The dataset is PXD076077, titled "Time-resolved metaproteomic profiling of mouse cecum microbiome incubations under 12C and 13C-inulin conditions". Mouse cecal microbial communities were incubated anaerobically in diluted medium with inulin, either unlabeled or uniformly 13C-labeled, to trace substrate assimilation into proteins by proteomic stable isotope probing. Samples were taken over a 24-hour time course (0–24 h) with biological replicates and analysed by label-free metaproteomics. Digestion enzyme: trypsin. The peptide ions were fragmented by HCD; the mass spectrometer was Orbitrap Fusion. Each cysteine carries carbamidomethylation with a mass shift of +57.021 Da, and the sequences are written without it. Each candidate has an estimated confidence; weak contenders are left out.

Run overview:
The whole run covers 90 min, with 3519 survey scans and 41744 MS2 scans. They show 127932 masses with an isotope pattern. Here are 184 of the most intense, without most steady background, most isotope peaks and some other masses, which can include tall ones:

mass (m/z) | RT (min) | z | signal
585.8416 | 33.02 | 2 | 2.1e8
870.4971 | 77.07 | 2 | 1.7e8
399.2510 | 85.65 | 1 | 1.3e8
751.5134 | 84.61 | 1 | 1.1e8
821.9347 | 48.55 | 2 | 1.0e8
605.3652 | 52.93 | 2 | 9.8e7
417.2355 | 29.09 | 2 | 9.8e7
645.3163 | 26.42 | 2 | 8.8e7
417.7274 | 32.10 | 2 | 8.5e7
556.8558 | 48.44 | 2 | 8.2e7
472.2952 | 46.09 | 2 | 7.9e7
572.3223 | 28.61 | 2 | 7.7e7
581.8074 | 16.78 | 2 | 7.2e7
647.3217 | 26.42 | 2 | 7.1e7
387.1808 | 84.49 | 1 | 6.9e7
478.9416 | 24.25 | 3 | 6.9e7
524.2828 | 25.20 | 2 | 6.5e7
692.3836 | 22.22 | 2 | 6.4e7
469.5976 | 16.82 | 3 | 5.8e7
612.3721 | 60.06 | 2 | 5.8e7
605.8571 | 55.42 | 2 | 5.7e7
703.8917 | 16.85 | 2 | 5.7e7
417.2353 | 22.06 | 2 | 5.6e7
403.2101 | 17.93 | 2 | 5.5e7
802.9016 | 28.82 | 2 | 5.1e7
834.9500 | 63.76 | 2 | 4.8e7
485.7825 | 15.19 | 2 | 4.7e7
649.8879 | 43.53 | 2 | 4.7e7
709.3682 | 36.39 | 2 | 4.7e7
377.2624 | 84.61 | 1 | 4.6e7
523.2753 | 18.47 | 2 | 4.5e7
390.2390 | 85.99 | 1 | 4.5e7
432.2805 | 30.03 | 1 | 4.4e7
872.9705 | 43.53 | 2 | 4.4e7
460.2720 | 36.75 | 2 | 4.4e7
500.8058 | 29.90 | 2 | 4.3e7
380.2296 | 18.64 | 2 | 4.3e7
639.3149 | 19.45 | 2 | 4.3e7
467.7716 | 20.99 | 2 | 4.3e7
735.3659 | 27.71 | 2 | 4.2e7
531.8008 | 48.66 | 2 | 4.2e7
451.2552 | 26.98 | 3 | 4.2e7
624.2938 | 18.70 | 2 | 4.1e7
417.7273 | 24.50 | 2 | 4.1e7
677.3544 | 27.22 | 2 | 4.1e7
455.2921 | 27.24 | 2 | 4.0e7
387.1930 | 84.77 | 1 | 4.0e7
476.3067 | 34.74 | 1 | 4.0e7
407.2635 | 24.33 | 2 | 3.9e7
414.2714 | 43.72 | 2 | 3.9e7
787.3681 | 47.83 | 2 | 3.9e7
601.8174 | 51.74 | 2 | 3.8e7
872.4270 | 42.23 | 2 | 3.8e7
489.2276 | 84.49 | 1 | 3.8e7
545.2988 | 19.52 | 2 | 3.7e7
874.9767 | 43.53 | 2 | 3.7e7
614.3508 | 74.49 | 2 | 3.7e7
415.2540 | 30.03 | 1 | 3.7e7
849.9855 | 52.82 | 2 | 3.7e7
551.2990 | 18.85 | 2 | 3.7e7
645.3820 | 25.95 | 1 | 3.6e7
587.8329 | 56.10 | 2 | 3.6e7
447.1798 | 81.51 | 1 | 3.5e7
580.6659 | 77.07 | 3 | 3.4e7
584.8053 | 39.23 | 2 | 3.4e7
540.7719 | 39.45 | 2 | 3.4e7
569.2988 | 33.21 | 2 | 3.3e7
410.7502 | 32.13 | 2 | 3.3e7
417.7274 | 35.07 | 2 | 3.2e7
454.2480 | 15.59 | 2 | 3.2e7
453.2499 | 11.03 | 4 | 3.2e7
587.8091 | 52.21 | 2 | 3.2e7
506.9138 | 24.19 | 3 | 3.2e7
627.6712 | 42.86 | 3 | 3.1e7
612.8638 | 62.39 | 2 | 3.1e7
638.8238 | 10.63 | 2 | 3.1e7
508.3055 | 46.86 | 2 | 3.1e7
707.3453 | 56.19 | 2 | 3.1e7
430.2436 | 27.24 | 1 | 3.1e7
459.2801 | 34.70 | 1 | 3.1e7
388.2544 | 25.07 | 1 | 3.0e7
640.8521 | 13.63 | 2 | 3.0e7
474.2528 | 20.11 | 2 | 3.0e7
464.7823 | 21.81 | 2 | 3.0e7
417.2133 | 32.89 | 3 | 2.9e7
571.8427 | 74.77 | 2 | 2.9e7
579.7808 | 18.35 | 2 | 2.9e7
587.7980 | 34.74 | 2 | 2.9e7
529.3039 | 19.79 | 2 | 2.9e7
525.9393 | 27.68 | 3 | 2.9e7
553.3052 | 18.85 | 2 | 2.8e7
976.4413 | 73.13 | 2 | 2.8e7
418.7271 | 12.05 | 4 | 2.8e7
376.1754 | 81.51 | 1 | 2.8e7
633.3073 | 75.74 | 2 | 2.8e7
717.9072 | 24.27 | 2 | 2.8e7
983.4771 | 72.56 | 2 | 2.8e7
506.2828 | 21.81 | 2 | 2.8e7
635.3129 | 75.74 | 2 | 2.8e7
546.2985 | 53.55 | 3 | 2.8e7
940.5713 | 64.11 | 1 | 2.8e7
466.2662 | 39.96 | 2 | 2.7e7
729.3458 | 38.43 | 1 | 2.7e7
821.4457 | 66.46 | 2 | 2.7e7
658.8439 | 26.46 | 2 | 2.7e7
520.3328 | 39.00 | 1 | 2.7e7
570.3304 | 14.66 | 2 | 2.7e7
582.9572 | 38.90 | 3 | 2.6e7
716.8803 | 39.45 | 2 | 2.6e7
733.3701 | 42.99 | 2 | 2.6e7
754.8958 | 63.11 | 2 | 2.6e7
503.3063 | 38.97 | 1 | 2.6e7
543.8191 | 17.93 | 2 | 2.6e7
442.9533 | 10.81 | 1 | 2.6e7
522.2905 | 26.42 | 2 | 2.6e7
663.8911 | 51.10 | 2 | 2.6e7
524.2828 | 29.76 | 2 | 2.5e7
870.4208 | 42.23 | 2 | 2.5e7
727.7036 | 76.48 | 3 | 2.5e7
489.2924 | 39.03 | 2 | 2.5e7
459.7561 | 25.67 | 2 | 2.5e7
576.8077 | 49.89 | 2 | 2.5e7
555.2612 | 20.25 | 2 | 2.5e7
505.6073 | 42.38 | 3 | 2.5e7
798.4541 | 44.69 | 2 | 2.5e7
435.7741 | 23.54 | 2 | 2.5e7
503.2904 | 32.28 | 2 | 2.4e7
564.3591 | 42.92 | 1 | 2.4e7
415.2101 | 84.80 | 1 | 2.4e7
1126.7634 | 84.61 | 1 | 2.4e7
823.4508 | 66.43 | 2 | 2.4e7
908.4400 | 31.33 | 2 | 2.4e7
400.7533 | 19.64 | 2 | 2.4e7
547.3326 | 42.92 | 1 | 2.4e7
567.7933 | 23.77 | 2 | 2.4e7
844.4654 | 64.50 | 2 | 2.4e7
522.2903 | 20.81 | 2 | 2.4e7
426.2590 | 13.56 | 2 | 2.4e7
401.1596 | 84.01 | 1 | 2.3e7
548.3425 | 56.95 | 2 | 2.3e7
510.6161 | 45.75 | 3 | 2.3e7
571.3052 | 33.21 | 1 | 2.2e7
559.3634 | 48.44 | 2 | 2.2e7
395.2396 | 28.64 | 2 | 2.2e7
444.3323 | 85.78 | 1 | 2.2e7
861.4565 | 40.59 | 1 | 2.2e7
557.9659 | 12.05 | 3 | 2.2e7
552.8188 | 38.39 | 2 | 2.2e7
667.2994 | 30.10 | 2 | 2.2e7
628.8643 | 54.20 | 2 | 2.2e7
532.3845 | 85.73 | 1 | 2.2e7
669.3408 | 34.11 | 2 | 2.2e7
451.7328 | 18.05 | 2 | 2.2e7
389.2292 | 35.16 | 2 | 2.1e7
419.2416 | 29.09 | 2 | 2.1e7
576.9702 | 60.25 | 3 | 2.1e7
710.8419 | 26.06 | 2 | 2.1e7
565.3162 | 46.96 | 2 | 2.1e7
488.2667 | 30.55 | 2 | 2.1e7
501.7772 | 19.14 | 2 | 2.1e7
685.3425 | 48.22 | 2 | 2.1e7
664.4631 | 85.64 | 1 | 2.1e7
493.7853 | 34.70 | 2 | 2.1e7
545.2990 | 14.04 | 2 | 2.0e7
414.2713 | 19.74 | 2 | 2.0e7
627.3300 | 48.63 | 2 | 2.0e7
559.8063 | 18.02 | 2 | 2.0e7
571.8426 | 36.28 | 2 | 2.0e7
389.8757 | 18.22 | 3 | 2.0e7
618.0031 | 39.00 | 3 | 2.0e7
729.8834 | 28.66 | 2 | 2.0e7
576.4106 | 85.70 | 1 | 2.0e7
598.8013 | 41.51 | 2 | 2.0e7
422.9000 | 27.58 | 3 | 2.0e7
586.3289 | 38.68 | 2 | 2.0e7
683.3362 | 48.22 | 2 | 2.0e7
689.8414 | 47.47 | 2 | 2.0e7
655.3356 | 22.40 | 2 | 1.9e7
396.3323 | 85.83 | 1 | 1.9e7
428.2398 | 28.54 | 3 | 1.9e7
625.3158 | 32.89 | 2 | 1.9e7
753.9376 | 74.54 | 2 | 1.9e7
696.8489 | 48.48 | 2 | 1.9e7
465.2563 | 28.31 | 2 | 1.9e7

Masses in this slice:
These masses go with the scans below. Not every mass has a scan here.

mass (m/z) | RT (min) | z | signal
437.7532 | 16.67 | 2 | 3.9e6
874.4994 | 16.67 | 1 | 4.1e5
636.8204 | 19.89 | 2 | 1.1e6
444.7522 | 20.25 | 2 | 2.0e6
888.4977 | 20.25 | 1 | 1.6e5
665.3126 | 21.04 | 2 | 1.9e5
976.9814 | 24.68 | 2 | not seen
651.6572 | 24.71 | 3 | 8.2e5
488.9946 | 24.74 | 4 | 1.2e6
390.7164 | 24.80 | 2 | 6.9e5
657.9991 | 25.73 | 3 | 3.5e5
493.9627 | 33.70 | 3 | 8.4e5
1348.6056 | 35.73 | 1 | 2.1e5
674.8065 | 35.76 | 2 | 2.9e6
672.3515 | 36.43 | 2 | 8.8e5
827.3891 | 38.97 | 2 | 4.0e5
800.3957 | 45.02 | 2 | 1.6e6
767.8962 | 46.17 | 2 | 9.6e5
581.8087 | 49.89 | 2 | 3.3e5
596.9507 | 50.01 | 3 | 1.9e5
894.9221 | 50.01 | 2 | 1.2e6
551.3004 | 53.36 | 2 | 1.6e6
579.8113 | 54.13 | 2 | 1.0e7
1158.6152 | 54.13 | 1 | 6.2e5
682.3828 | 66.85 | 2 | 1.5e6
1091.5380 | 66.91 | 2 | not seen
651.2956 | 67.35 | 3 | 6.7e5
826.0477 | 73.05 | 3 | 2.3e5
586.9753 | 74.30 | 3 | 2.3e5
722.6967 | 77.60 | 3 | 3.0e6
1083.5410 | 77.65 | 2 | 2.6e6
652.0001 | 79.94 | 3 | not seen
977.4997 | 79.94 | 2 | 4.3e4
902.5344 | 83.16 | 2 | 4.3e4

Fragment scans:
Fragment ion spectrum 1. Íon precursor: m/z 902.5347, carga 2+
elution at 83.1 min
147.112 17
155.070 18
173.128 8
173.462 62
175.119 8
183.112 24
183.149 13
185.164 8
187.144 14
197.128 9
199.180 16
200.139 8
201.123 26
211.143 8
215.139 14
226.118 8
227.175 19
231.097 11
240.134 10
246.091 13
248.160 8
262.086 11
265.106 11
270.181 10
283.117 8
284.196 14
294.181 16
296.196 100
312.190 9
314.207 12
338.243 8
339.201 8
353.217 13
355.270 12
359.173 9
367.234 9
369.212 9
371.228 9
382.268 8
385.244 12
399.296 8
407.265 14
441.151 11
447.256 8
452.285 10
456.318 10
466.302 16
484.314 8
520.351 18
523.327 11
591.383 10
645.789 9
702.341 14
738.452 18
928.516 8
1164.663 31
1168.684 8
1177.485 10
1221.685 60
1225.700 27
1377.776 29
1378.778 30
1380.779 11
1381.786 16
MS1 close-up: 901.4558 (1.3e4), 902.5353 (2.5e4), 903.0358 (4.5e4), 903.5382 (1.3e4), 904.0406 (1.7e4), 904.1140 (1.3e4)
Best match: VTLLGVGPLTDFALLFK
Certainty: very strong, 99%
Other candidates: nothing close
Fragment assignments:
- 147.112: y1+
- 294.181: y2+
- 407.265: y3+
- 520.351: y4+
- 591.383: y5+
- 738.452: y6+
- 1164.663: y10+
- 1221.685: y11+
- 1377.776: y13+
- 201.123: b2+
- 314.207: b3+
- 484.314: b5+
- 183.112: b2-H2O+
- 296.196: b3-H2O+
- 466.302: b5-H2O+
- 173.128: a2+
- 456.318: a5+
- 183.149: int PL-CO
- 187.144: int TL-CO
- 197.128: int TL-H2O
- 199.180: int LL-CO
- 211.143: int PL
- 215.139: int TL
- 227.175: int LL
- 270.181: int LGV
- 284.196: int LLG
- 312.190: int PLT
- 367.234: int VGPL
- 369.212: int GPLT
- 385.244: int TLLG
- 1378.778: y13+ 13C

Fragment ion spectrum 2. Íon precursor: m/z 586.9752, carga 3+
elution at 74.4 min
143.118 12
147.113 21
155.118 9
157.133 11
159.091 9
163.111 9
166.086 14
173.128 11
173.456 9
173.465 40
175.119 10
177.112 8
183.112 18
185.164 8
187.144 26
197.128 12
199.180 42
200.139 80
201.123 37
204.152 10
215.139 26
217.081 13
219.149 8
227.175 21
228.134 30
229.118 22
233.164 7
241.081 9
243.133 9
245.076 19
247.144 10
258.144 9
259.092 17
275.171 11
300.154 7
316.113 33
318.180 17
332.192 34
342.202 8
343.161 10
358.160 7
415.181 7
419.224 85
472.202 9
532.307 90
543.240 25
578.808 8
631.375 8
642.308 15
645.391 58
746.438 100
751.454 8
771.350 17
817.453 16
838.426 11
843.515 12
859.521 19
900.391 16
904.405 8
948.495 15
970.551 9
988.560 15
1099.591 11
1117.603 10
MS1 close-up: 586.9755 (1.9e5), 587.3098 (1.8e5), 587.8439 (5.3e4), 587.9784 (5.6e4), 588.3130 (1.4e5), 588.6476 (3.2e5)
Best match: NLDEAVEELTLISGQK
Certainty: very strong, 99%
Other candidates: nothing close
Fragment assignments:
- 147.113: y1+
- 275.171: y2+
- 332.192: y3+
- 419.224: y4+
- 532.307: y5+
- 645.391: y6+
- 746.438: y7+
- 859.521: y8+
- 988.560: y9+
- 1117.603: y10+
- 228.134: b2+
- 343.161: b3+
- 472.202: b4+
- 543.240: b5+
- 642.308: b6+
- 771.350: b7+
- 900.391: b8+
- 258.144: y2-NH3+
- 970.551: y9-H2O+
- 1099.591: y10-H2O+
- 200.139: a2+
- 173.128: int IS-CO
- 183.112: int IS-H2O
- 187.144: int LT-CO
- 197.128: int LT-H2O
- 199.180: int LI-CO
- 201.123: int IS
- 215.139: int LT
- 217.081: int DE-CO
- 227.175: int LI
- 229.118: int LD
- 241.081: int EE-H2O
- 243.133: int EL
- 245.076: int DE
- 259.092: int EE
- 300.154: int EAV
- 316.113: int DEA
- 358.160: int LDE
- 415.181: int DEAV

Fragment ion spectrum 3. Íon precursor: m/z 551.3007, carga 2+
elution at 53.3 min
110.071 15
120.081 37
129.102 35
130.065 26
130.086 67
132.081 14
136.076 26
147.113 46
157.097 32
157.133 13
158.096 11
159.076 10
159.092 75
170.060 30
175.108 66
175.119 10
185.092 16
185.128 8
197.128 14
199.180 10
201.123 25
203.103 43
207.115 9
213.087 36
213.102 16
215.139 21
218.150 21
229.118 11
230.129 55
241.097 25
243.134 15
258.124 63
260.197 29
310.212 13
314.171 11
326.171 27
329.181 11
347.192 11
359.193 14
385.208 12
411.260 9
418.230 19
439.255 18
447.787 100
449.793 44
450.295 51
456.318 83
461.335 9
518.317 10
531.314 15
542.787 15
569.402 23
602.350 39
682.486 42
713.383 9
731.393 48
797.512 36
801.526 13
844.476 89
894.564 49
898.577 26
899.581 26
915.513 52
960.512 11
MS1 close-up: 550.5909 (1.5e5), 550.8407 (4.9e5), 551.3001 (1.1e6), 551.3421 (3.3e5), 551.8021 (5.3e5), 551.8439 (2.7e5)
Best match: WALEALAEAK
Certainty: very strong, 99%
Other candidates: nothing close
Fragment assignments:
- 147.113: y1+
- 218.150: y2+
- 347.192: y3+
- 418.230: y4+
- 531.314: y5+
- 602.350: y6+
- 731.393: y7+
- 844.476: y8+
- 915.513: y9+
- 258.124: b2+
- 129.102: y1-H2O+
- 130.086: y1-NH3+
- 201.123: y2-NH3+
- 329.181: y3-H2O+
- 713.383: y7-H2O+
- 230.129: a2+
- 542.787: precursor-NH3++
- 314.171: int ALE
- 385.208: int ALEA
- 159.092: immonium W

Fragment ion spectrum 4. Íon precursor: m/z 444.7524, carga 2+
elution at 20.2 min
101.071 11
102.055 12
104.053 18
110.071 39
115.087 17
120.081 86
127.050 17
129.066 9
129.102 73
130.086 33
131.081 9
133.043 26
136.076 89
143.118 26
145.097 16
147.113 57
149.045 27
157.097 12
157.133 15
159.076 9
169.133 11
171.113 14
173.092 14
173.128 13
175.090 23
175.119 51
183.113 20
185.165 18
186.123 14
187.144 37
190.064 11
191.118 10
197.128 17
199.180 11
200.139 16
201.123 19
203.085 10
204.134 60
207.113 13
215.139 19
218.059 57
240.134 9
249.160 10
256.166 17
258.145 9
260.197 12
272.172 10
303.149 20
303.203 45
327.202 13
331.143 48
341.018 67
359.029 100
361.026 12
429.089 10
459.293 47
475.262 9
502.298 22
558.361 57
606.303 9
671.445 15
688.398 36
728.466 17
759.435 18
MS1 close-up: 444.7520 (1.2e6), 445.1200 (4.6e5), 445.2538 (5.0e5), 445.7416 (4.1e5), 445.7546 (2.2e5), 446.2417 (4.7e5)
Best match: CGIVGVVGK
Certainty: very strong, 99%
Other candidates: nothing close
Fragment assignments:
- 147.113: y1+
- 204.134: y2+
- 303.203: y3+
- 459.293: y5+
- 558.361: y6+
- 671.445: y7+
- 728.466: y8+
- 218.059: b2+
- 331.143: b3+
- 129.102: y1-H2O+
- 130.086: y1-NH3+
- 186.123: y2-H2O+
- 133.043: a1+
- 190.064: a2+
- 303.149: a3+
- 256.166: int VGV
- 327.202: int GIVG

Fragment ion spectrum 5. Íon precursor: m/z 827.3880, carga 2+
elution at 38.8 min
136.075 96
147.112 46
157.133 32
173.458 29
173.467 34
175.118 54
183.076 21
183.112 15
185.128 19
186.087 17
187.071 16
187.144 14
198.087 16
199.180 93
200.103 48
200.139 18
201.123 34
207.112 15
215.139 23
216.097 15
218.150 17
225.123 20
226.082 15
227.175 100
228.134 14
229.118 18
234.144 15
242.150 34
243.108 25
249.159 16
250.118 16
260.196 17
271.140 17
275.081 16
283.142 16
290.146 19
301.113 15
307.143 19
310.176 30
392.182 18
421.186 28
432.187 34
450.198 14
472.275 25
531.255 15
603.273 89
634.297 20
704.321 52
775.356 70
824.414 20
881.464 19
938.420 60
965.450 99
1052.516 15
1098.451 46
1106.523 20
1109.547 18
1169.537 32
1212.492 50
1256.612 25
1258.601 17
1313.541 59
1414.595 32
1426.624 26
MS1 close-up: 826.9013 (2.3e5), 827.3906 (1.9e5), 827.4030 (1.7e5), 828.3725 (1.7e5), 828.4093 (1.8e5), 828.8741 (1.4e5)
Best match: unassigned
Several fragments fit a peptide of similar m/z: LLLTNCYATPSEDR (2+, m/z 826.90): y1+ 175.118, b2+ 227.175, y2+ 290.146, y5+ 603.273, y6+ 704.321, y7+ 775.356, y8+ 938.420, y9+ 1098.451, y10+ 1212.492, y11+ 1313.541, y12+ 1426.624

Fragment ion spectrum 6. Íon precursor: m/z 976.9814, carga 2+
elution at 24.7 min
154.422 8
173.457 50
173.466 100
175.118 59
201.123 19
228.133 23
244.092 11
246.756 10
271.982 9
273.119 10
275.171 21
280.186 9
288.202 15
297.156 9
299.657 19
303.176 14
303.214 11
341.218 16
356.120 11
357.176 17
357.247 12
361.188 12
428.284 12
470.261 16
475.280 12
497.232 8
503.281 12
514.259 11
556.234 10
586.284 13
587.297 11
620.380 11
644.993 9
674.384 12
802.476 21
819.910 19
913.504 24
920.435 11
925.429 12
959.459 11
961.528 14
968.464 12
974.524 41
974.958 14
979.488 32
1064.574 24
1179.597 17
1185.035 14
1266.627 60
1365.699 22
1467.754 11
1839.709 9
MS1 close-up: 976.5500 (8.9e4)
Best match: ISDGNTVSDFDKEEIKR
Certainty: very strong, 99%
Other candidates: nothing close
Fragment assignments:
- 175.118: y1+
- 303.214: y2+
- 674.384: y5+
- 802.476: y6+
- 1064.574: y8+
- 1179.597: y9+
- 1266.627: y10+
- 1365.699: y11+
- 920.435: y16++
- 201.123: b2+
- 968.464: precursor-NH3++
- 273.119: int GNT

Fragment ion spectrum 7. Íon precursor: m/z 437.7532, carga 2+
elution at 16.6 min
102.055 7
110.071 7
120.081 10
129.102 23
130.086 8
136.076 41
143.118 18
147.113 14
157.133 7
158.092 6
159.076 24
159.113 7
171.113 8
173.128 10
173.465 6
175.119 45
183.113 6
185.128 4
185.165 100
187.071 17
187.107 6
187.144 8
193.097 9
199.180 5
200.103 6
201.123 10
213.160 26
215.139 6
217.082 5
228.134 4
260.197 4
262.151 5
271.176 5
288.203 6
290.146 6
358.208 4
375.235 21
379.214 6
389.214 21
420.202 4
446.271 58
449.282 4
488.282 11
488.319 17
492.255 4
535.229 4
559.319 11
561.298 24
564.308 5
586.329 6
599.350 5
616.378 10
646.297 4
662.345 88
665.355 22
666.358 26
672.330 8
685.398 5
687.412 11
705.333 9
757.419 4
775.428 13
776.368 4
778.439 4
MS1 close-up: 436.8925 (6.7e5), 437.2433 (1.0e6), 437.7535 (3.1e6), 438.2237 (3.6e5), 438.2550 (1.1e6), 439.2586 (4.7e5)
Best match: VLTDASIR
Certainty: very strong, 99%
Other candidates: nothing close
Fragment assignments:
- 175.119: y1+
- 288.203: y2+
- 375.235: y3+
- 446.271: y4+
- 561.298: y5+
- 662.345: y6+
- 775.428: y7+
- 213.160: b2+
- 158.092: y1-NH3+
- 271.176: y2-NH3+
- 358.208: y3-NH3+
- 757.419: y7-H2O+
- 379.214: y7-H2O++
- 185.165: a2+
- 159.076: int AS
- 173.128: int SI-CO
- 183.113: int SI-H2O
- 187.071: int DA
- 187.144: int LT-CO
- 201.123: int SI
- 215.139: int LT
- 217.082: int TD

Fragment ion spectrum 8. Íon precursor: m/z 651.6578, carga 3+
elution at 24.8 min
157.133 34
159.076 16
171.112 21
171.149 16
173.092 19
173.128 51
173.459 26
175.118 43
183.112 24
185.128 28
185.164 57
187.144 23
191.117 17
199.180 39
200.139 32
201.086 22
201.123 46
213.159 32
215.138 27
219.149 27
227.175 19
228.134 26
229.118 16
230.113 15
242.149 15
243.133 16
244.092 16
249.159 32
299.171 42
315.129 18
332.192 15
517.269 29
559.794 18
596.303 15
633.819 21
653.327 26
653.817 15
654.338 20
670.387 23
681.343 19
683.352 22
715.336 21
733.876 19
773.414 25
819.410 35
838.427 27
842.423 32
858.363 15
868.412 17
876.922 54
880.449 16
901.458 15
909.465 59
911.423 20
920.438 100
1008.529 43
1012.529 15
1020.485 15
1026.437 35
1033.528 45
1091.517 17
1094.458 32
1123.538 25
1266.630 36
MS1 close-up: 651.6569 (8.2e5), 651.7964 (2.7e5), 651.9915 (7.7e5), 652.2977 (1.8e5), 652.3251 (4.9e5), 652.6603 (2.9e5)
The same neutral mass as scan 6, at another charge and at about the same time. Recurring here: that scan's b2+, y1+, y10+ and y16++.
Best match: ISDGNTVSDFDKEEIKR
Certainty: strong, 90%
Other candidates: nothing close
Fragment assignments:
- 175.118: y1+
- 1266.630: y10+
- 633.819: y10++
- 683.352: y11++
- 733.876: y12++
- 819.410: y14++
- 876.922: y15++
- 920.438: y16++
- 201.123: b2+
- 200.139: y3-NH3++
- 868.412: y15-NH3++
- 183.112: b2-H2O+
- 173.128: a2+

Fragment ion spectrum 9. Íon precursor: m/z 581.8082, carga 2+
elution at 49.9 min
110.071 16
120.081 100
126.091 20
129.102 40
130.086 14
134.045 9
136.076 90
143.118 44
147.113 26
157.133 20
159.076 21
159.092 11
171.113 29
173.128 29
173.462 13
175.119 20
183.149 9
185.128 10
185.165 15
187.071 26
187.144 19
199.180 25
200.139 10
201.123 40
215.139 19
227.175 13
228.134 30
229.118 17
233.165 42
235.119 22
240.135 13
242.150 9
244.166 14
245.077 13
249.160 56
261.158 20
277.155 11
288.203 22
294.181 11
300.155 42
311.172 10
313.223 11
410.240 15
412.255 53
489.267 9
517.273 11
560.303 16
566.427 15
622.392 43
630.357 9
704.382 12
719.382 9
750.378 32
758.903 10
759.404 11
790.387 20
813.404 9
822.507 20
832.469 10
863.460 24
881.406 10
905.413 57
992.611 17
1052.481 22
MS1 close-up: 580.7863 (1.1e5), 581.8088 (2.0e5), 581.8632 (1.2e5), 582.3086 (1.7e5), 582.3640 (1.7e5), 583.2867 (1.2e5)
Best match: DALLW(+3.99)AVENK
Certainty: strong, 90%
Other candidates: nothing close
Fragment assignments:
- 147.113: y1+
- 261.158: y2+
- 489.267: y4+
- 560.303: y5+
- 750.378: y6+
- 863.460: y7+
- 187.071: b2+
- 300.155: b3+
- 129.102: y1-H2O+
- 130.086: y1-NH3+
- 159.076: a2+
- 159.092: immonium W

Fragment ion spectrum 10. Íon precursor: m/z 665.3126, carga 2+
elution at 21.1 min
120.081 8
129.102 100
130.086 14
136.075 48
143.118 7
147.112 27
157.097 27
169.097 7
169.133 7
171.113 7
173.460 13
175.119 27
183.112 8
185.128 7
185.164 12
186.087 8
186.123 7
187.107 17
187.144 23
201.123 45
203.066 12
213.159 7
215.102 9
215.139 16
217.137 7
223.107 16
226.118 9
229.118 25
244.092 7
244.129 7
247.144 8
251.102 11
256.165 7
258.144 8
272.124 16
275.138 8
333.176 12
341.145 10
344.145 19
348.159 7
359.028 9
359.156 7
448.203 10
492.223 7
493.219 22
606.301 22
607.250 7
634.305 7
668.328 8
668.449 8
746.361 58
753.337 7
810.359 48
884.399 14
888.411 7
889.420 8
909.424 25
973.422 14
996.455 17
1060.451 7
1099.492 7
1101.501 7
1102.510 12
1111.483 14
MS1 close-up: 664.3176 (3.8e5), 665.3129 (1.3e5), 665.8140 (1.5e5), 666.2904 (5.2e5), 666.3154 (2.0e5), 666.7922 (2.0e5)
Best match: VEDVSYSVDGEK at M+3
Certainty: very strong, 99%
Other candidates: nothing close
Fragment assignments:
- 147.112: y1+
- 333.176: y3+
- 448.203: y4+
- 634.305: y6+
- 884.399: y8+
- 229.118: b2+
- 344.145: b3+
- 129.102: y1-H2O+
- 130.086: y1-NH3+
- 258.144: y2-H2O+
- 201.123: a2+
- 272.124: int VDG
- 359.156: int SVDG
- 136.075: immonium Y

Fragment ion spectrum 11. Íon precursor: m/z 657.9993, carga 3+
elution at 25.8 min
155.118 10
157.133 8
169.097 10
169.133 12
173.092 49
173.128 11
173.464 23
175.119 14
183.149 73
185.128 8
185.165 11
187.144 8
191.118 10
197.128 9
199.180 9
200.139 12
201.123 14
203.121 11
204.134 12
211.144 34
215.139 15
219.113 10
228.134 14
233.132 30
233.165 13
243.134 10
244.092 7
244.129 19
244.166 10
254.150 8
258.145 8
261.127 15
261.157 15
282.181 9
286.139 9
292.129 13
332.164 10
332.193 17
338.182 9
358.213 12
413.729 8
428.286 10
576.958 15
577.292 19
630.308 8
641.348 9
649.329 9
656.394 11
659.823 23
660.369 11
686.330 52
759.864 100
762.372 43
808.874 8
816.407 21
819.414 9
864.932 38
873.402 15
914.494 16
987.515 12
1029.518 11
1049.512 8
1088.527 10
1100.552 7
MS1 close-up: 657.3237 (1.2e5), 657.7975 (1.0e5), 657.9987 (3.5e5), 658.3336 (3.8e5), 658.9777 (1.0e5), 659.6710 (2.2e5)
Best match: TAAPIFGGGGGGRPNMAQAGGK
Certainty: strong, 90%
Other candidates: nothing close
Fragment assignments:
- 204.134: y2+
- 261.157: y3+
- 332.193: y4+
- 1029.518: y10+
- 686.330: y16++
- 759.864: y17++
- 816.407: y18++
- 864.932: y19++
- 576.958: y19+++
- 173.092: b2+
- 244.129: b3+
- 282.181: int API
- 358.213: int PIF
- 577.292: y19+++ 13C

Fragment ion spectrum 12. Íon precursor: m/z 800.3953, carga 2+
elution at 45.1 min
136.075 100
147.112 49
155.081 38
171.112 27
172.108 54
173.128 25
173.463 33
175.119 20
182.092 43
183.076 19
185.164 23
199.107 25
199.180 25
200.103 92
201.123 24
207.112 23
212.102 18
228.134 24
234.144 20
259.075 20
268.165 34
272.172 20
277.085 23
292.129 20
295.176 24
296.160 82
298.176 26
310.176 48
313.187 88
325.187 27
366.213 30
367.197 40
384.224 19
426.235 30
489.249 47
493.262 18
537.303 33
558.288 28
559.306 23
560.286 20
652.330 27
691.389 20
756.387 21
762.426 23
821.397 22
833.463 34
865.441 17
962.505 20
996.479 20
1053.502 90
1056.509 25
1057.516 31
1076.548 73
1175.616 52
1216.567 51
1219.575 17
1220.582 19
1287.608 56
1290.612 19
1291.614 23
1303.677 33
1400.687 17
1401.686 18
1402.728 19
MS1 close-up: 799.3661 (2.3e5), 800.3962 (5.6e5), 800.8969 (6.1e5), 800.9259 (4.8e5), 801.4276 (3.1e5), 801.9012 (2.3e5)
Best match: QAIAYGMNVDQVYK
Certainty: very strong, 99%
Other candidates: nothing close
Fragment assignments:
- 147.112: y1+
- 310.176: y2+
- 537.303: y4+
- 652.330: y5+
- 865.441: y7+
- 996.479: y8+
- 1053.502: y9+
- 1216.567: y10+
- 1287.608: y11+
- 1400.687: y12+
- 200.103: b2+
- 313.187: b3+
- 384.224: b4+
- 1290.612: b12+
- 182.092: b2-H2O+
- 183.076: b2-NH3+
- 295.176: b3-H2O+
- 296.160: b3-NH3+
- 366.213: b4-H2O+
- 367.197: b4-NH3+
- 172.108: a2+
- 228.134: int QV
- 292.129: int AYG
- 136.075: immonium Y
- 1291.614: b12+ 13C
- 1401.686: y12+ 13C
Looks chimeric with: TPVQVNEAAGFVVNR (2+, m/z 800.93): y1+ 175.119, b2+ 199.107, b3+ 298.176, b4+ 426.235, y6+ 691.389, y7+ 762.426, y8+ 833.463, y9+ 962.505, y10+ 1076.548, y11+ 1175.616, y12+ 1303.677

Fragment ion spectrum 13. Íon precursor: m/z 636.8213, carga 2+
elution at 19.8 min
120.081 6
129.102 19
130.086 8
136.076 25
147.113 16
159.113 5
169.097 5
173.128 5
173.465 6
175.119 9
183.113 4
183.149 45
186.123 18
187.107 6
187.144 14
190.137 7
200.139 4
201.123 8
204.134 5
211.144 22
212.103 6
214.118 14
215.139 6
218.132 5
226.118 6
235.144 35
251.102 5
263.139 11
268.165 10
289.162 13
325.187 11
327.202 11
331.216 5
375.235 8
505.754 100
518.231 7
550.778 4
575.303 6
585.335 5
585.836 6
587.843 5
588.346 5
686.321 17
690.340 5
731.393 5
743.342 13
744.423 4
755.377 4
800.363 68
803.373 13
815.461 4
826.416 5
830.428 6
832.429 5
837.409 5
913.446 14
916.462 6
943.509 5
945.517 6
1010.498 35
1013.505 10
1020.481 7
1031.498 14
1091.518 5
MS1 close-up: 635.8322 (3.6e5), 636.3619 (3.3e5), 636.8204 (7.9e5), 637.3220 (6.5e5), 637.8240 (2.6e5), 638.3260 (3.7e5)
Best match: YVPLGGPAGGDGGR
Certainty: very strong, 99%
Other candidates: nothing close
Fragment assignments:
- 175.119: y1+
- 289.162: y3+
- 518.231: y6+
- 686.321: y8+
- 743.342: y9+
- 800.363: y10+
- 913.446: y11+
- 1010.498: y12+
- 505.754: y12++
- 263.139: b2+
- 235.144: a2+
- 169.097: int PA
- 183.149: int PL-CO
- 211.144: int PL
- 212.103: int GGP
- 226.118: int GPA
- 268.165: int PLG
- 325.187: int PLGG
- 136.076: immonium Y

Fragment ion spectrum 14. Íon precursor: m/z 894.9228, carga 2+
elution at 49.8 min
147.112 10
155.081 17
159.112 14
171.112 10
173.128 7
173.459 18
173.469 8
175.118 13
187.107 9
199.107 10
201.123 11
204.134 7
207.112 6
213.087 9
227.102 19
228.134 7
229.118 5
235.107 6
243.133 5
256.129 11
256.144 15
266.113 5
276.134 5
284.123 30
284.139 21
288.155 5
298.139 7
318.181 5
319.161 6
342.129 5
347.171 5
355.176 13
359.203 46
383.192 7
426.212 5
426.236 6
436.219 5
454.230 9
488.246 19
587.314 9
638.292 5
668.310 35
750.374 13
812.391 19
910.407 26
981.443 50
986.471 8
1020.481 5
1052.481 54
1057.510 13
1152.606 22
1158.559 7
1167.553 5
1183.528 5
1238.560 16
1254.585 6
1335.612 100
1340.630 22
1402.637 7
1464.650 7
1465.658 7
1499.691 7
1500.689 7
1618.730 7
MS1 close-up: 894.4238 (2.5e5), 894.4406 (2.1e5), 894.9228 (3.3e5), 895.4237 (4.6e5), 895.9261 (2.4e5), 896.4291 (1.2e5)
Best match: AVGPEPWAACYVEPSR
Certainty: very strong, 99%
Other candidates: nothing close
Fragment assignments:
- 175.118: y1+
- 359.203: y3+
- 488.246: y4+
- 587.314: y5+
- 750.374: y6+
- 910.407: y7+
- 981.443: y8+
- 1052.481: y9+
- 1238.560: y10+
- 1335.612: y11+
- 668.310: y11++
- 1464.650: y12+
- 1618.730: y14+
- 171.112: b2+
- 228.134: b3+
- 454.230: b5+
- 436.219: b5-H2O+
- 426.236: a5+
- 155.081: int GP
- 199.107: int PE-CO
- 201.123: int VE-CO
- 227.102: int PE
- 229.118: int VE
- 256.144: int PW-CO
- 266.113: int GPE-H2O
- 284.123: int GPE
- 284.139: int PW
- 355.176: int PWA
- 383.192: int VGPE
- 426.212: int PWAA
- 1465.658: y12+ 13C

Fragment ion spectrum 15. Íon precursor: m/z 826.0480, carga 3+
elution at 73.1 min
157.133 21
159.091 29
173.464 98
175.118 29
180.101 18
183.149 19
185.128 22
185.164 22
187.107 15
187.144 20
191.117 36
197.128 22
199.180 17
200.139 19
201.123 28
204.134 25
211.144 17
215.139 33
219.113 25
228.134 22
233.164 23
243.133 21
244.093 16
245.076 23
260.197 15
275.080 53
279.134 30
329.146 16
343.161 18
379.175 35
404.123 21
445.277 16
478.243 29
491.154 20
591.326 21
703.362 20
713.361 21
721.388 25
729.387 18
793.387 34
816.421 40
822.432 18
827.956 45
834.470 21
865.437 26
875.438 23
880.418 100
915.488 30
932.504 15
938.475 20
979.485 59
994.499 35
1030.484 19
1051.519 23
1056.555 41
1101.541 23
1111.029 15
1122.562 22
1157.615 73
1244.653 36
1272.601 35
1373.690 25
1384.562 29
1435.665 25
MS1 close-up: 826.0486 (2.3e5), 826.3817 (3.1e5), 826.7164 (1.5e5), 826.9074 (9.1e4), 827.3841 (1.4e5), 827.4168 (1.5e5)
Best match: AAANESFGYNTD(+14.02)EIVSSDVIGM(+15.99)R
Certainty: very weak, 15%
Other candidates: AAANESFGYNTDE(+14.02)IVSSDVIGM(+15.99)R (very weak, 10%); AAANE(+14.02)SFGYNTDEIVSSDVIGM(+15.99)R (very weak, 10%); something unlisted (moderate, 65%)
The site of the modification is ambiguous.
Fragment assignments for the leading candidate:
- 175.118: y1+
- 379.175: y3+
- 591.326: y5+
- 793.387: y7+
- 880.418: y8+
- 979.485: y9+
- 1384.562: b13+
- 729.387: y7-CH4SO+
- 816.421: y8-CH4SO+
- 915.488: y9-CH4SO+
- 1157.615: y11-CH4SO+

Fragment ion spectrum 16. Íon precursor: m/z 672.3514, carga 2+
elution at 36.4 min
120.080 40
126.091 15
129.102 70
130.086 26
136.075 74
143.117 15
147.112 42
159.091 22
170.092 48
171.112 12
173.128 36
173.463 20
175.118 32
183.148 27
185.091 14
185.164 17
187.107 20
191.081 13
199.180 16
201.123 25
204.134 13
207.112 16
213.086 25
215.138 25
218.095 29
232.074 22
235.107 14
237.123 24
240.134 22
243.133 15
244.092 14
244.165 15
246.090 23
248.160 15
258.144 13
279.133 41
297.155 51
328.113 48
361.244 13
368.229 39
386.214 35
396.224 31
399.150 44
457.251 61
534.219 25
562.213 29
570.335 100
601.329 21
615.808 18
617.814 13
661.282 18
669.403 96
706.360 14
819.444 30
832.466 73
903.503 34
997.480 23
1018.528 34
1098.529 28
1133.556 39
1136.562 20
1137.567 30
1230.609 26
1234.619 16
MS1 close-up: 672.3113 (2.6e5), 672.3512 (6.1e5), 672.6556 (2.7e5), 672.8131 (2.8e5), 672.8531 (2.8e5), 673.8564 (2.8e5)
Best match: IPDDAYVIAPNR
Certainty: very strong, 99%
Other candidates: nothing close
Fragment assignments:
- 175.118: y1+
- 386.214: y3+
- 457.251: y4+
- 570.335: y5+
- 669.403: y6+
- 832.466: y7+
- 903.503: y8+
- 1018.528: y9+
- 1133.556: y10+
- 1230.609: y11+
- 615.808: y11++
- 183.148: a2+
- 328.113: int PDD
- 396.224: int IAPN
- 399.150: int PDDA
- 562.213: int PDDAY
- 661.282: int PDDAYV
- 136.075: immonium Y

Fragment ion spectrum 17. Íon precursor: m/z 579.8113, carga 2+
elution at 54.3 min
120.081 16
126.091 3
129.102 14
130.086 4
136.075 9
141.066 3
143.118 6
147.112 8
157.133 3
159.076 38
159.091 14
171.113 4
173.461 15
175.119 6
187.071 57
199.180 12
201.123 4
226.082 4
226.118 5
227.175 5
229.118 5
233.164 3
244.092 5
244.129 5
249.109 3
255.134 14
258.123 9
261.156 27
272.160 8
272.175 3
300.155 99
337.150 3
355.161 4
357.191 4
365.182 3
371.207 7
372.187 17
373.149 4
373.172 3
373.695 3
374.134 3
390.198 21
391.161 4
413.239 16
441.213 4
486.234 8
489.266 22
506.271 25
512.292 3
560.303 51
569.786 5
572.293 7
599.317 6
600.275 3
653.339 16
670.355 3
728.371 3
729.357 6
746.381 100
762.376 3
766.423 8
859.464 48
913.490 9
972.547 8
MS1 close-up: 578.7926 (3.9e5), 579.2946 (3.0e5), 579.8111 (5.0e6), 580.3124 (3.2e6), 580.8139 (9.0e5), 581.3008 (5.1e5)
Compared with scan 9, this peptide measures about 3.99 Da lighter. Shared peaks include that scan's b2+, b3+, y1+, y2+, y4+ and y5+. Shifted by that mass: that scan's y6+ to 746.381, y7+ to 859.464.
Best match: DALLWAVENK
Certainty: very strong, 99%
Other candidates: nothing close
Fragment assignments:
- 147.112: y1+
- 261.156: y2+
- 390.198: y3+
- 489.266: y4+
- 560.303: y5+
- 746.381: y6+
- 373.695: y6++
- 859.464: y7+
- 972.547: y8+
- 187.071: b2+
- 300.155: b3+
- 413.239: b4+
- 599.317: b5+
- 670.355: b6+
- 129.102: y1-H2O+
- 130.086: y1-NH3+
- 244.129: y2-NH3+
- 372.187: y3-H2O+
- 373.172: y3-NH3+
- 728.371: y6-H2O+
- 729.357: y6-NH3+
- 365.182: y6-NH3++
- 159.076: a2+
- 272.160: a3+
- 143.118: int AV-CO
- 171.113: int AV
- 199.180: int LL-CO
- 201.123: int VE-CO
- 226.082: int EN-H2O
- 227.175: int LL
- 229.118: int VE
- 244.092: int EN
- 258.123: int WA
- 357.191: int WAV
- 371.207: int LWA
- 486.234: int WAVE
- 159.091: immonium W

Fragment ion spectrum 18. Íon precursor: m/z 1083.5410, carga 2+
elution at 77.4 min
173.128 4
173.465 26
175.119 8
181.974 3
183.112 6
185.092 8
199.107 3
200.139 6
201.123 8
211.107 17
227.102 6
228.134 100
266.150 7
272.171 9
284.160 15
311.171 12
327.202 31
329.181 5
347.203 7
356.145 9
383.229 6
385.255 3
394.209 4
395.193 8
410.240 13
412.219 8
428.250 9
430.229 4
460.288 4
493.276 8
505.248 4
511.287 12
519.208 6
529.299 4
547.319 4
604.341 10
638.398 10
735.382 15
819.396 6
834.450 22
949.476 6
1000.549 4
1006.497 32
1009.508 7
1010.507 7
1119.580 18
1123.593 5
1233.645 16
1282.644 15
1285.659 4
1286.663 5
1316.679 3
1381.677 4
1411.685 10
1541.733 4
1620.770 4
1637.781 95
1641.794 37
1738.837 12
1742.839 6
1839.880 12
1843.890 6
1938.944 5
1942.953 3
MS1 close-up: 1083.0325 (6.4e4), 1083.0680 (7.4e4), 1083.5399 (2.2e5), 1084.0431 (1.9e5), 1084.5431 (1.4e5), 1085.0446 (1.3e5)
Best match: VQVTTPEEYLGDVMGSITAR
Certainty: very strong, 99%
Other candidates: nothing close
Fragment assignments:
- 175.119: y1+
- 347.203: y3+
- 460.288: y4+
- 547.319: y5+
- 604.341: y6+
- 735.382: y7+
- 834.450: y8+
- 949.476: y9+
- 1006.497: y10+
- 1119.580: y11+
- 1282.644: y12+
- 1411.685: y13+
- 1637.781: y15+
- 819.396: y15++
- 1738.837: y16+
- 1839.880: y17+
- 1938.944: y18+
- 228.134: b2+
- 327.202: b3+
- 428.250: b4+
- 529.299: b5+
- 211.107: b2-NH3+
- 410.240: b4-H2O+
- 511.287: b5-H2O+
- 200.139: a2+
- 173.128: int VT-CO
- 183.112: int VT-H2O
- 199.107: int TP
- 201.123: int VT
- 227.102: int PE
- 311.171: int QVT-H2O
- 329.181: int QVT
- 356.145: int PEE
- 430.229: int QVTT
- 519.208: int PEEY

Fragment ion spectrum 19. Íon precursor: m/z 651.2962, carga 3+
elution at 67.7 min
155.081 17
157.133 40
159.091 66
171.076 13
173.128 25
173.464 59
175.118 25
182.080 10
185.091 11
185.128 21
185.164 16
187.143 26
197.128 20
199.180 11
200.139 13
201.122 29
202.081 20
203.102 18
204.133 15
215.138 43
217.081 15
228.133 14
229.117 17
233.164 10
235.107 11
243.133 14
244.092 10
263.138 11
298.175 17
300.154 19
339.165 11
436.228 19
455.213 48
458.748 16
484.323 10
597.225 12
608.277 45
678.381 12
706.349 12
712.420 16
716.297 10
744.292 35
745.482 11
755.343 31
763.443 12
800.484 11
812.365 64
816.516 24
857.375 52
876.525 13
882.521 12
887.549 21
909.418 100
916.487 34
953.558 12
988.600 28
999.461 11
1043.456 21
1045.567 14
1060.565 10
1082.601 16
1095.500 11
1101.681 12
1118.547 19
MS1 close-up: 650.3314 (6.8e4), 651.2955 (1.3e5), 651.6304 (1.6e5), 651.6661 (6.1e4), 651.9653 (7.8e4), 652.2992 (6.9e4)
Best match: TDADGHFIWPGFGDNFR
Certainty: very strong, 99%
Other candidates: nothing close
Fragment assignments:
- 175.118: y1+
- 436.228: y3+
- 608.277: y5+
- 755.343: y6+
- 812.365: y7+
- 909.418: y8+
- 455.213: y8++
- 1095.500: y9+
- 217.081: b2+
- 597.225: b6+
- 744.292: b7+
- 857.375: b8+
- 1043.456: b9+
- 716.297: a7+
- 244.092: int ADG
- 159.091: immonium W

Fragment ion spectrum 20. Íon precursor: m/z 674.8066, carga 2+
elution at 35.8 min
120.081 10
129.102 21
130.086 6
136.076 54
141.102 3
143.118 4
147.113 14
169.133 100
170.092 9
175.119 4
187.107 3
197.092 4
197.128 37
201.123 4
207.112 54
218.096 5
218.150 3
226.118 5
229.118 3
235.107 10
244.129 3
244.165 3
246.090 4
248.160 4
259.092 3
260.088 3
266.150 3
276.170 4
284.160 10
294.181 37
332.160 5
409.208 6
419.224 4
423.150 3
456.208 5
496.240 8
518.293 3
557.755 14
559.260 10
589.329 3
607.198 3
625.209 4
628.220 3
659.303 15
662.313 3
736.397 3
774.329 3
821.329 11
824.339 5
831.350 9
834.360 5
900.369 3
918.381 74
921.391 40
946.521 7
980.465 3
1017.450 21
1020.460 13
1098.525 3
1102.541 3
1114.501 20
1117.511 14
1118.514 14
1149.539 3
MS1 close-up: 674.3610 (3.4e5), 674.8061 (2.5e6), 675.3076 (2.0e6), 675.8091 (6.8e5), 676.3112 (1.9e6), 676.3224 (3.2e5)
Best match: AYPVSGDYSDFK
Certainty: very strong, 99%
Other candidates: nothing close
Fragment assignments:
- 147.113: y1+
- 294.181: y2+
- 409.208: y3+
- 496.240: y4+
- 659.303: y5+
- 774.329: y6+
- 831.350: y7+
- 918.381: y8+
- 1017.450: y9+
- 1114.501: y10+
- 557.755: y10++
- 235.107: b2+
- 332.160: b3+
- 129.102: y1-H2O+
- 130.086: y1-NH3+
- 276.170: y2-H2O+
- 900.369: y8-H2O+
- 207.112: a2+
- 169.133: int PV-CO
- 187.107: int VS
- 197.128: int PV
- 226.118: int VSG-H2O
- 244.129: int VSG
- 260.088: int SGD
- 266.150: int PVS-H2O
- 284.160: int PVS
- 423.150: int SGDY
- 456.208: int PVSGD
- 120.081: immonium F
- 136.076: immonium Y

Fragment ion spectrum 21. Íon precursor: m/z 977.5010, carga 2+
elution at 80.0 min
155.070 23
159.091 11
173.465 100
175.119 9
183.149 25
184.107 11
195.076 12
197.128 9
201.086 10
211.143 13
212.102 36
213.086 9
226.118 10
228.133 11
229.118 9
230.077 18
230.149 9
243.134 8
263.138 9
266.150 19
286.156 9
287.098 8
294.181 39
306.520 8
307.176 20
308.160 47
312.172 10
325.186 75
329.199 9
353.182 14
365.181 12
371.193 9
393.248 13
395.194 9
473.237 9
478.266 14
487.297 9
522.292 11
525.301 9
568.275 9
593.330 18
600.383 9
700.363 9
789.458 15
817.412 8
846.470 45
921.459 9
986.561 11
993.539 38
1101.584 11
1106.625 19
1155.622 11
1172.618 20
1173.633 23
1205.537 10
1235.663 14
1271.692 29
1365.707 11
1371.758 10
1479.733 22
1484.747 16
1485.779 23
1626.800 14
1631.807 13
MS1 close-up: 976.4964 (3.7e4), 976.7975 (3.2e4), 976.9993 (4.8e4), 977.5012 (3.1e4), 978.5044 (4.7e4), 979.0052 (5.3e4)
Best match: NPLFDEELFGPVAEVFK at M+3
Certainty: very strong, 99%
Other candidates: nothing close
Fragment assignments:
- 294.181: y2+
- 393.248: y3+
- 522.292: y4+
- 593.330: y5+
- 846.470: y8+
- 993.539: y9+
- 1106.625: y10+
- 1235.663: y11+
- 1479.733: y13+
- 1626.800: y14+
- 212.102: b2+
- 325.186: b3+
- 195.076: b2-NH3+
- 307.176: b3-H2O+
- 308.160: b3-NH3+
- 184.107: a2+
- 183.149: int PL-CO
- 197.128: int PV
- 201.086: int AE
- 211.143: int PL
- 229.118: int EV
- 243.134: int EL
- 473.237: int PLFD

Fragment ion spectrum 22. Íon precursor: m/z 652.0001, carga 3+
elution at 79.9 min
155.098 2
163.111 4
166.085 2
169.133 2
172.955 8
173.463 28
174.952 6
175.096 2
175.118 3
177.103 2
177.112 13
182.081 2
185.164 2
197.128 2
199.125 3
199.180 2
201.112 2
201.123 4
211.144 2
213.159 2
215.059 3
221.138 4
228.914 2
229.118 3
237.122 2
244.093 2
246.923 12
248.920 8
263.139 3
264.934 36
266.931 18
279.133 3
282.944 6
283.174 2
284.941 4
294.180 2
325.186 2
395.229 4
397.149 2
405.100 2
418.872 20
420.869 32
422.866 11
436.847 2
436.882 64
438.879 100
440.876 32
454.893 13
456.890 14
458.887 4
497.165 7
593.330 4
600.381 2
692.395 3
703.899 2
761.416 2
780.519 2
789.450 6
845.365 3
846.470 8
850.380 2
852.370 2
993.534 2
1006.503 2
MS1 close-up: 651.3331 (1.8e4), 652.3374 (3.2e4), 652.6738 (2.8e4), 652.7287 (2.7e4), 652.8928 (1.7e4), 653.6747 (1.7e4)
Best match: NPLFDEELFGPVAEVFK at M+3
Certainty: strong, 90%
Other candidates: nothing close
Fragment assignments:
- 294.180: y2+
- 197.128: y3++
- 593.330: y5+
- 692.395: y6+
- 789.450: y7+
- 395.229: y7++
- 846.470: y8+
- 993.534: y9+
- 325.186: b3+
- 845.365: b7+

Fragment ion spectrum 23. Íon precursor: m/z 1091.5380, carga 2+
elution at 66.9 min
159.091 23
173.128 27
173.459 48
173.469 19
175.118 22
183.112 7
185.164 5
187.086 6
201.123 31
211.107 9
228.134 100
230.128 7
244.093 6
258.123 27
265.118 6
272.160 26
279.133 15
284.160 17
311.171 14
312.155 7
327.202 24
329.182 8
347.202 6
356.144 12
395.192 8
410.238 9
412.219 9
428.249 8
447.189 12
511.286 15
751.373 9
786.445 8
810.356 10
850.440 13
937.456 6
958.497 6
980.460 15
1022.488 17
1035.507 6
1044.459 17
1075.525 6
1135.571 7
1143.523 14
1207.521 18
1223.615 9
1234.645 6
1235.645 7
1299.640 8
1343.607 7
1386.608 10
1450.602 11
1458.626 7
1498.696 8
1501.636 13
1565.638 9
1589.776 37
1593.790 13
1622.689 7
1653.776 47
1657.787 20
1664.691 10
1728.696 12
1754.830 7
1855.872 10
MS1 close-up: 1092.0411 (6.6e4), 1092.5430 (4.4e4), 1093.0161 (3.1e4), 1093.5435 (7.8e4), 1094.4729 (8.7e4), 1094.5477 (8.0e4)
Relative to scan 18, the neutral mass is about 15.99 Da heavier. Recurring here: that scan's b2+, b3+, b4+, y1+ and y3+. Moved by the same mass: scan 18's y7+ to 751.373, y8+ to 850.440, y10+ to 1022.488, y11+ to 1135.571, y15+ to 1653.776.
Best match: VQVTTPEEYLGDVM(+15.99)GSITAR
Certainty: very strong, 99%
Other candidates: nothing close
Fragment assignments:
- 175.118: y1+
- 347.202: y3+
- 751.373: y7+
- 850.440: y8+
- 1022.488: y10+
- 1135.571: y11+
- 1653.776: y15+
- 1754.830: y16+
- 1855.872: y17+
- 228.134: b2+
- 327.202: b3+
- 428.249: b4+
- 786.445: y8-CH4SO+
- 958.497: y10-CH4SO+
- 1234.645: y12-CH4SO+
- 1589.776: y15-CH4SO+
- 211.107: b2-NH3+
- 410.238: b4-H2O+
- 511.286: b5-H2O+
- 311.171: int QVT-H2O
- 329.182: int QVT
- 356.144: int PEE
- 1235.645: y12-CH4SO+ 13C

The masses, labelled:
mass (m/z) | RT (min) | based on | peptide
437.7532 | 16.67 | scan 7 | VLTDASIR
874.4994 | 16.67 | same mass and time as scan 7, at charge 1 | VLTDASIR
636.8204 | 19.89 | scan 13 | YVPLGGPAGGDGGR
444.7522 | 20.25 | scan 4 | CGIVGVVGK
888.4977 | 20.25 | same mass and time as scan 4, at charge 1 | CGIVGVVGK
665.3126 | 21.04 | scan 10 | VEDVSYSVDGEK at M+3
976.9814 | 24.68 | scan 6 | ISDGNTVSDFDKEEIKR
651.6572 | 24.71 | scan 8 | ISDGNTVSDFDKEEIKR
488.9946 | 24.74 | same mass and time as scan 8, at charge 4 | ISDGNTVSDFDKEEIKR
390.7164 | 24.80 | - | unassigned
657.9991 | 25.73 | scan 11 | TAAPIFGGGGGGRPNMAQAGGK
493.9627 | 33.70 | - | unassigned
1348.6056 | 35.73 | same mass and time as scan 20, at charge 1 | AYPVSGDYSDFK
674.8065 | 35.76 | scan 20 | AYPVSGDYSDFK
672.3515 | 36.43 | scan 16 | IPDDAYVIAPNR
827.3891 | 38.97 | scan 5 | unassigned
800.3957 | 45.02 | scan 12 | QAIAYGMNVDQVYK
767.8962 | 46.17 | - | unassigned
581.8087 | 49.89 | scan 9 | DALLW(+3.99)AVENK
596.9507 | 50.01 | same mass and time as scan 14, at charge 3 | AVGPEPWAACYVEPSR
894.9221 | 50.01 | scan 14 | AVGPEPWAACYVEPSR
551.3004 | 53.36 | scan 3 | WALEALAEAK
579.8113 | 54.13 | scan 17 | DALLWAVENK
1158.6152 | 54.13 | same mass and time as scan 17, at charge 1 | DALLWAVENK
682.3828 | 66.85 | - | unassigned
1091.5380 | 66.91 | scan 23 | VQVTTPEEYLGDVM(+15.99)GSITAR
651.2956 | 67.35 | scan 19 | TDADGHFIWPGFGDNFR
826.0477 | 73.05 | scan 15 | AAANESFGYNTD(+14.02)EIVSSDVIGM(+15.99)R (only a guess)
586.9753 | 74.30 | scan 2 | NLDEAVEELTLISGQK
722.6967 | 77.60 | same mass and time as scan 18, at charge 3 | VQVTTPEEYLGDVMGSITAR
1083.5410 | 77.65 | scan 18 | VQVTTPEEYLGDVMGSITAR
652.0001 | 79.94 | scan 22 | NPLFDEELFGPVAEVFK at M+3
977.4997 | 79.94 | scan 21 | NPLFDEELFGPVAEVFK at M+3
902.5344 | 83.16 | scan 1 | VTLLGVGPLTDFALLFK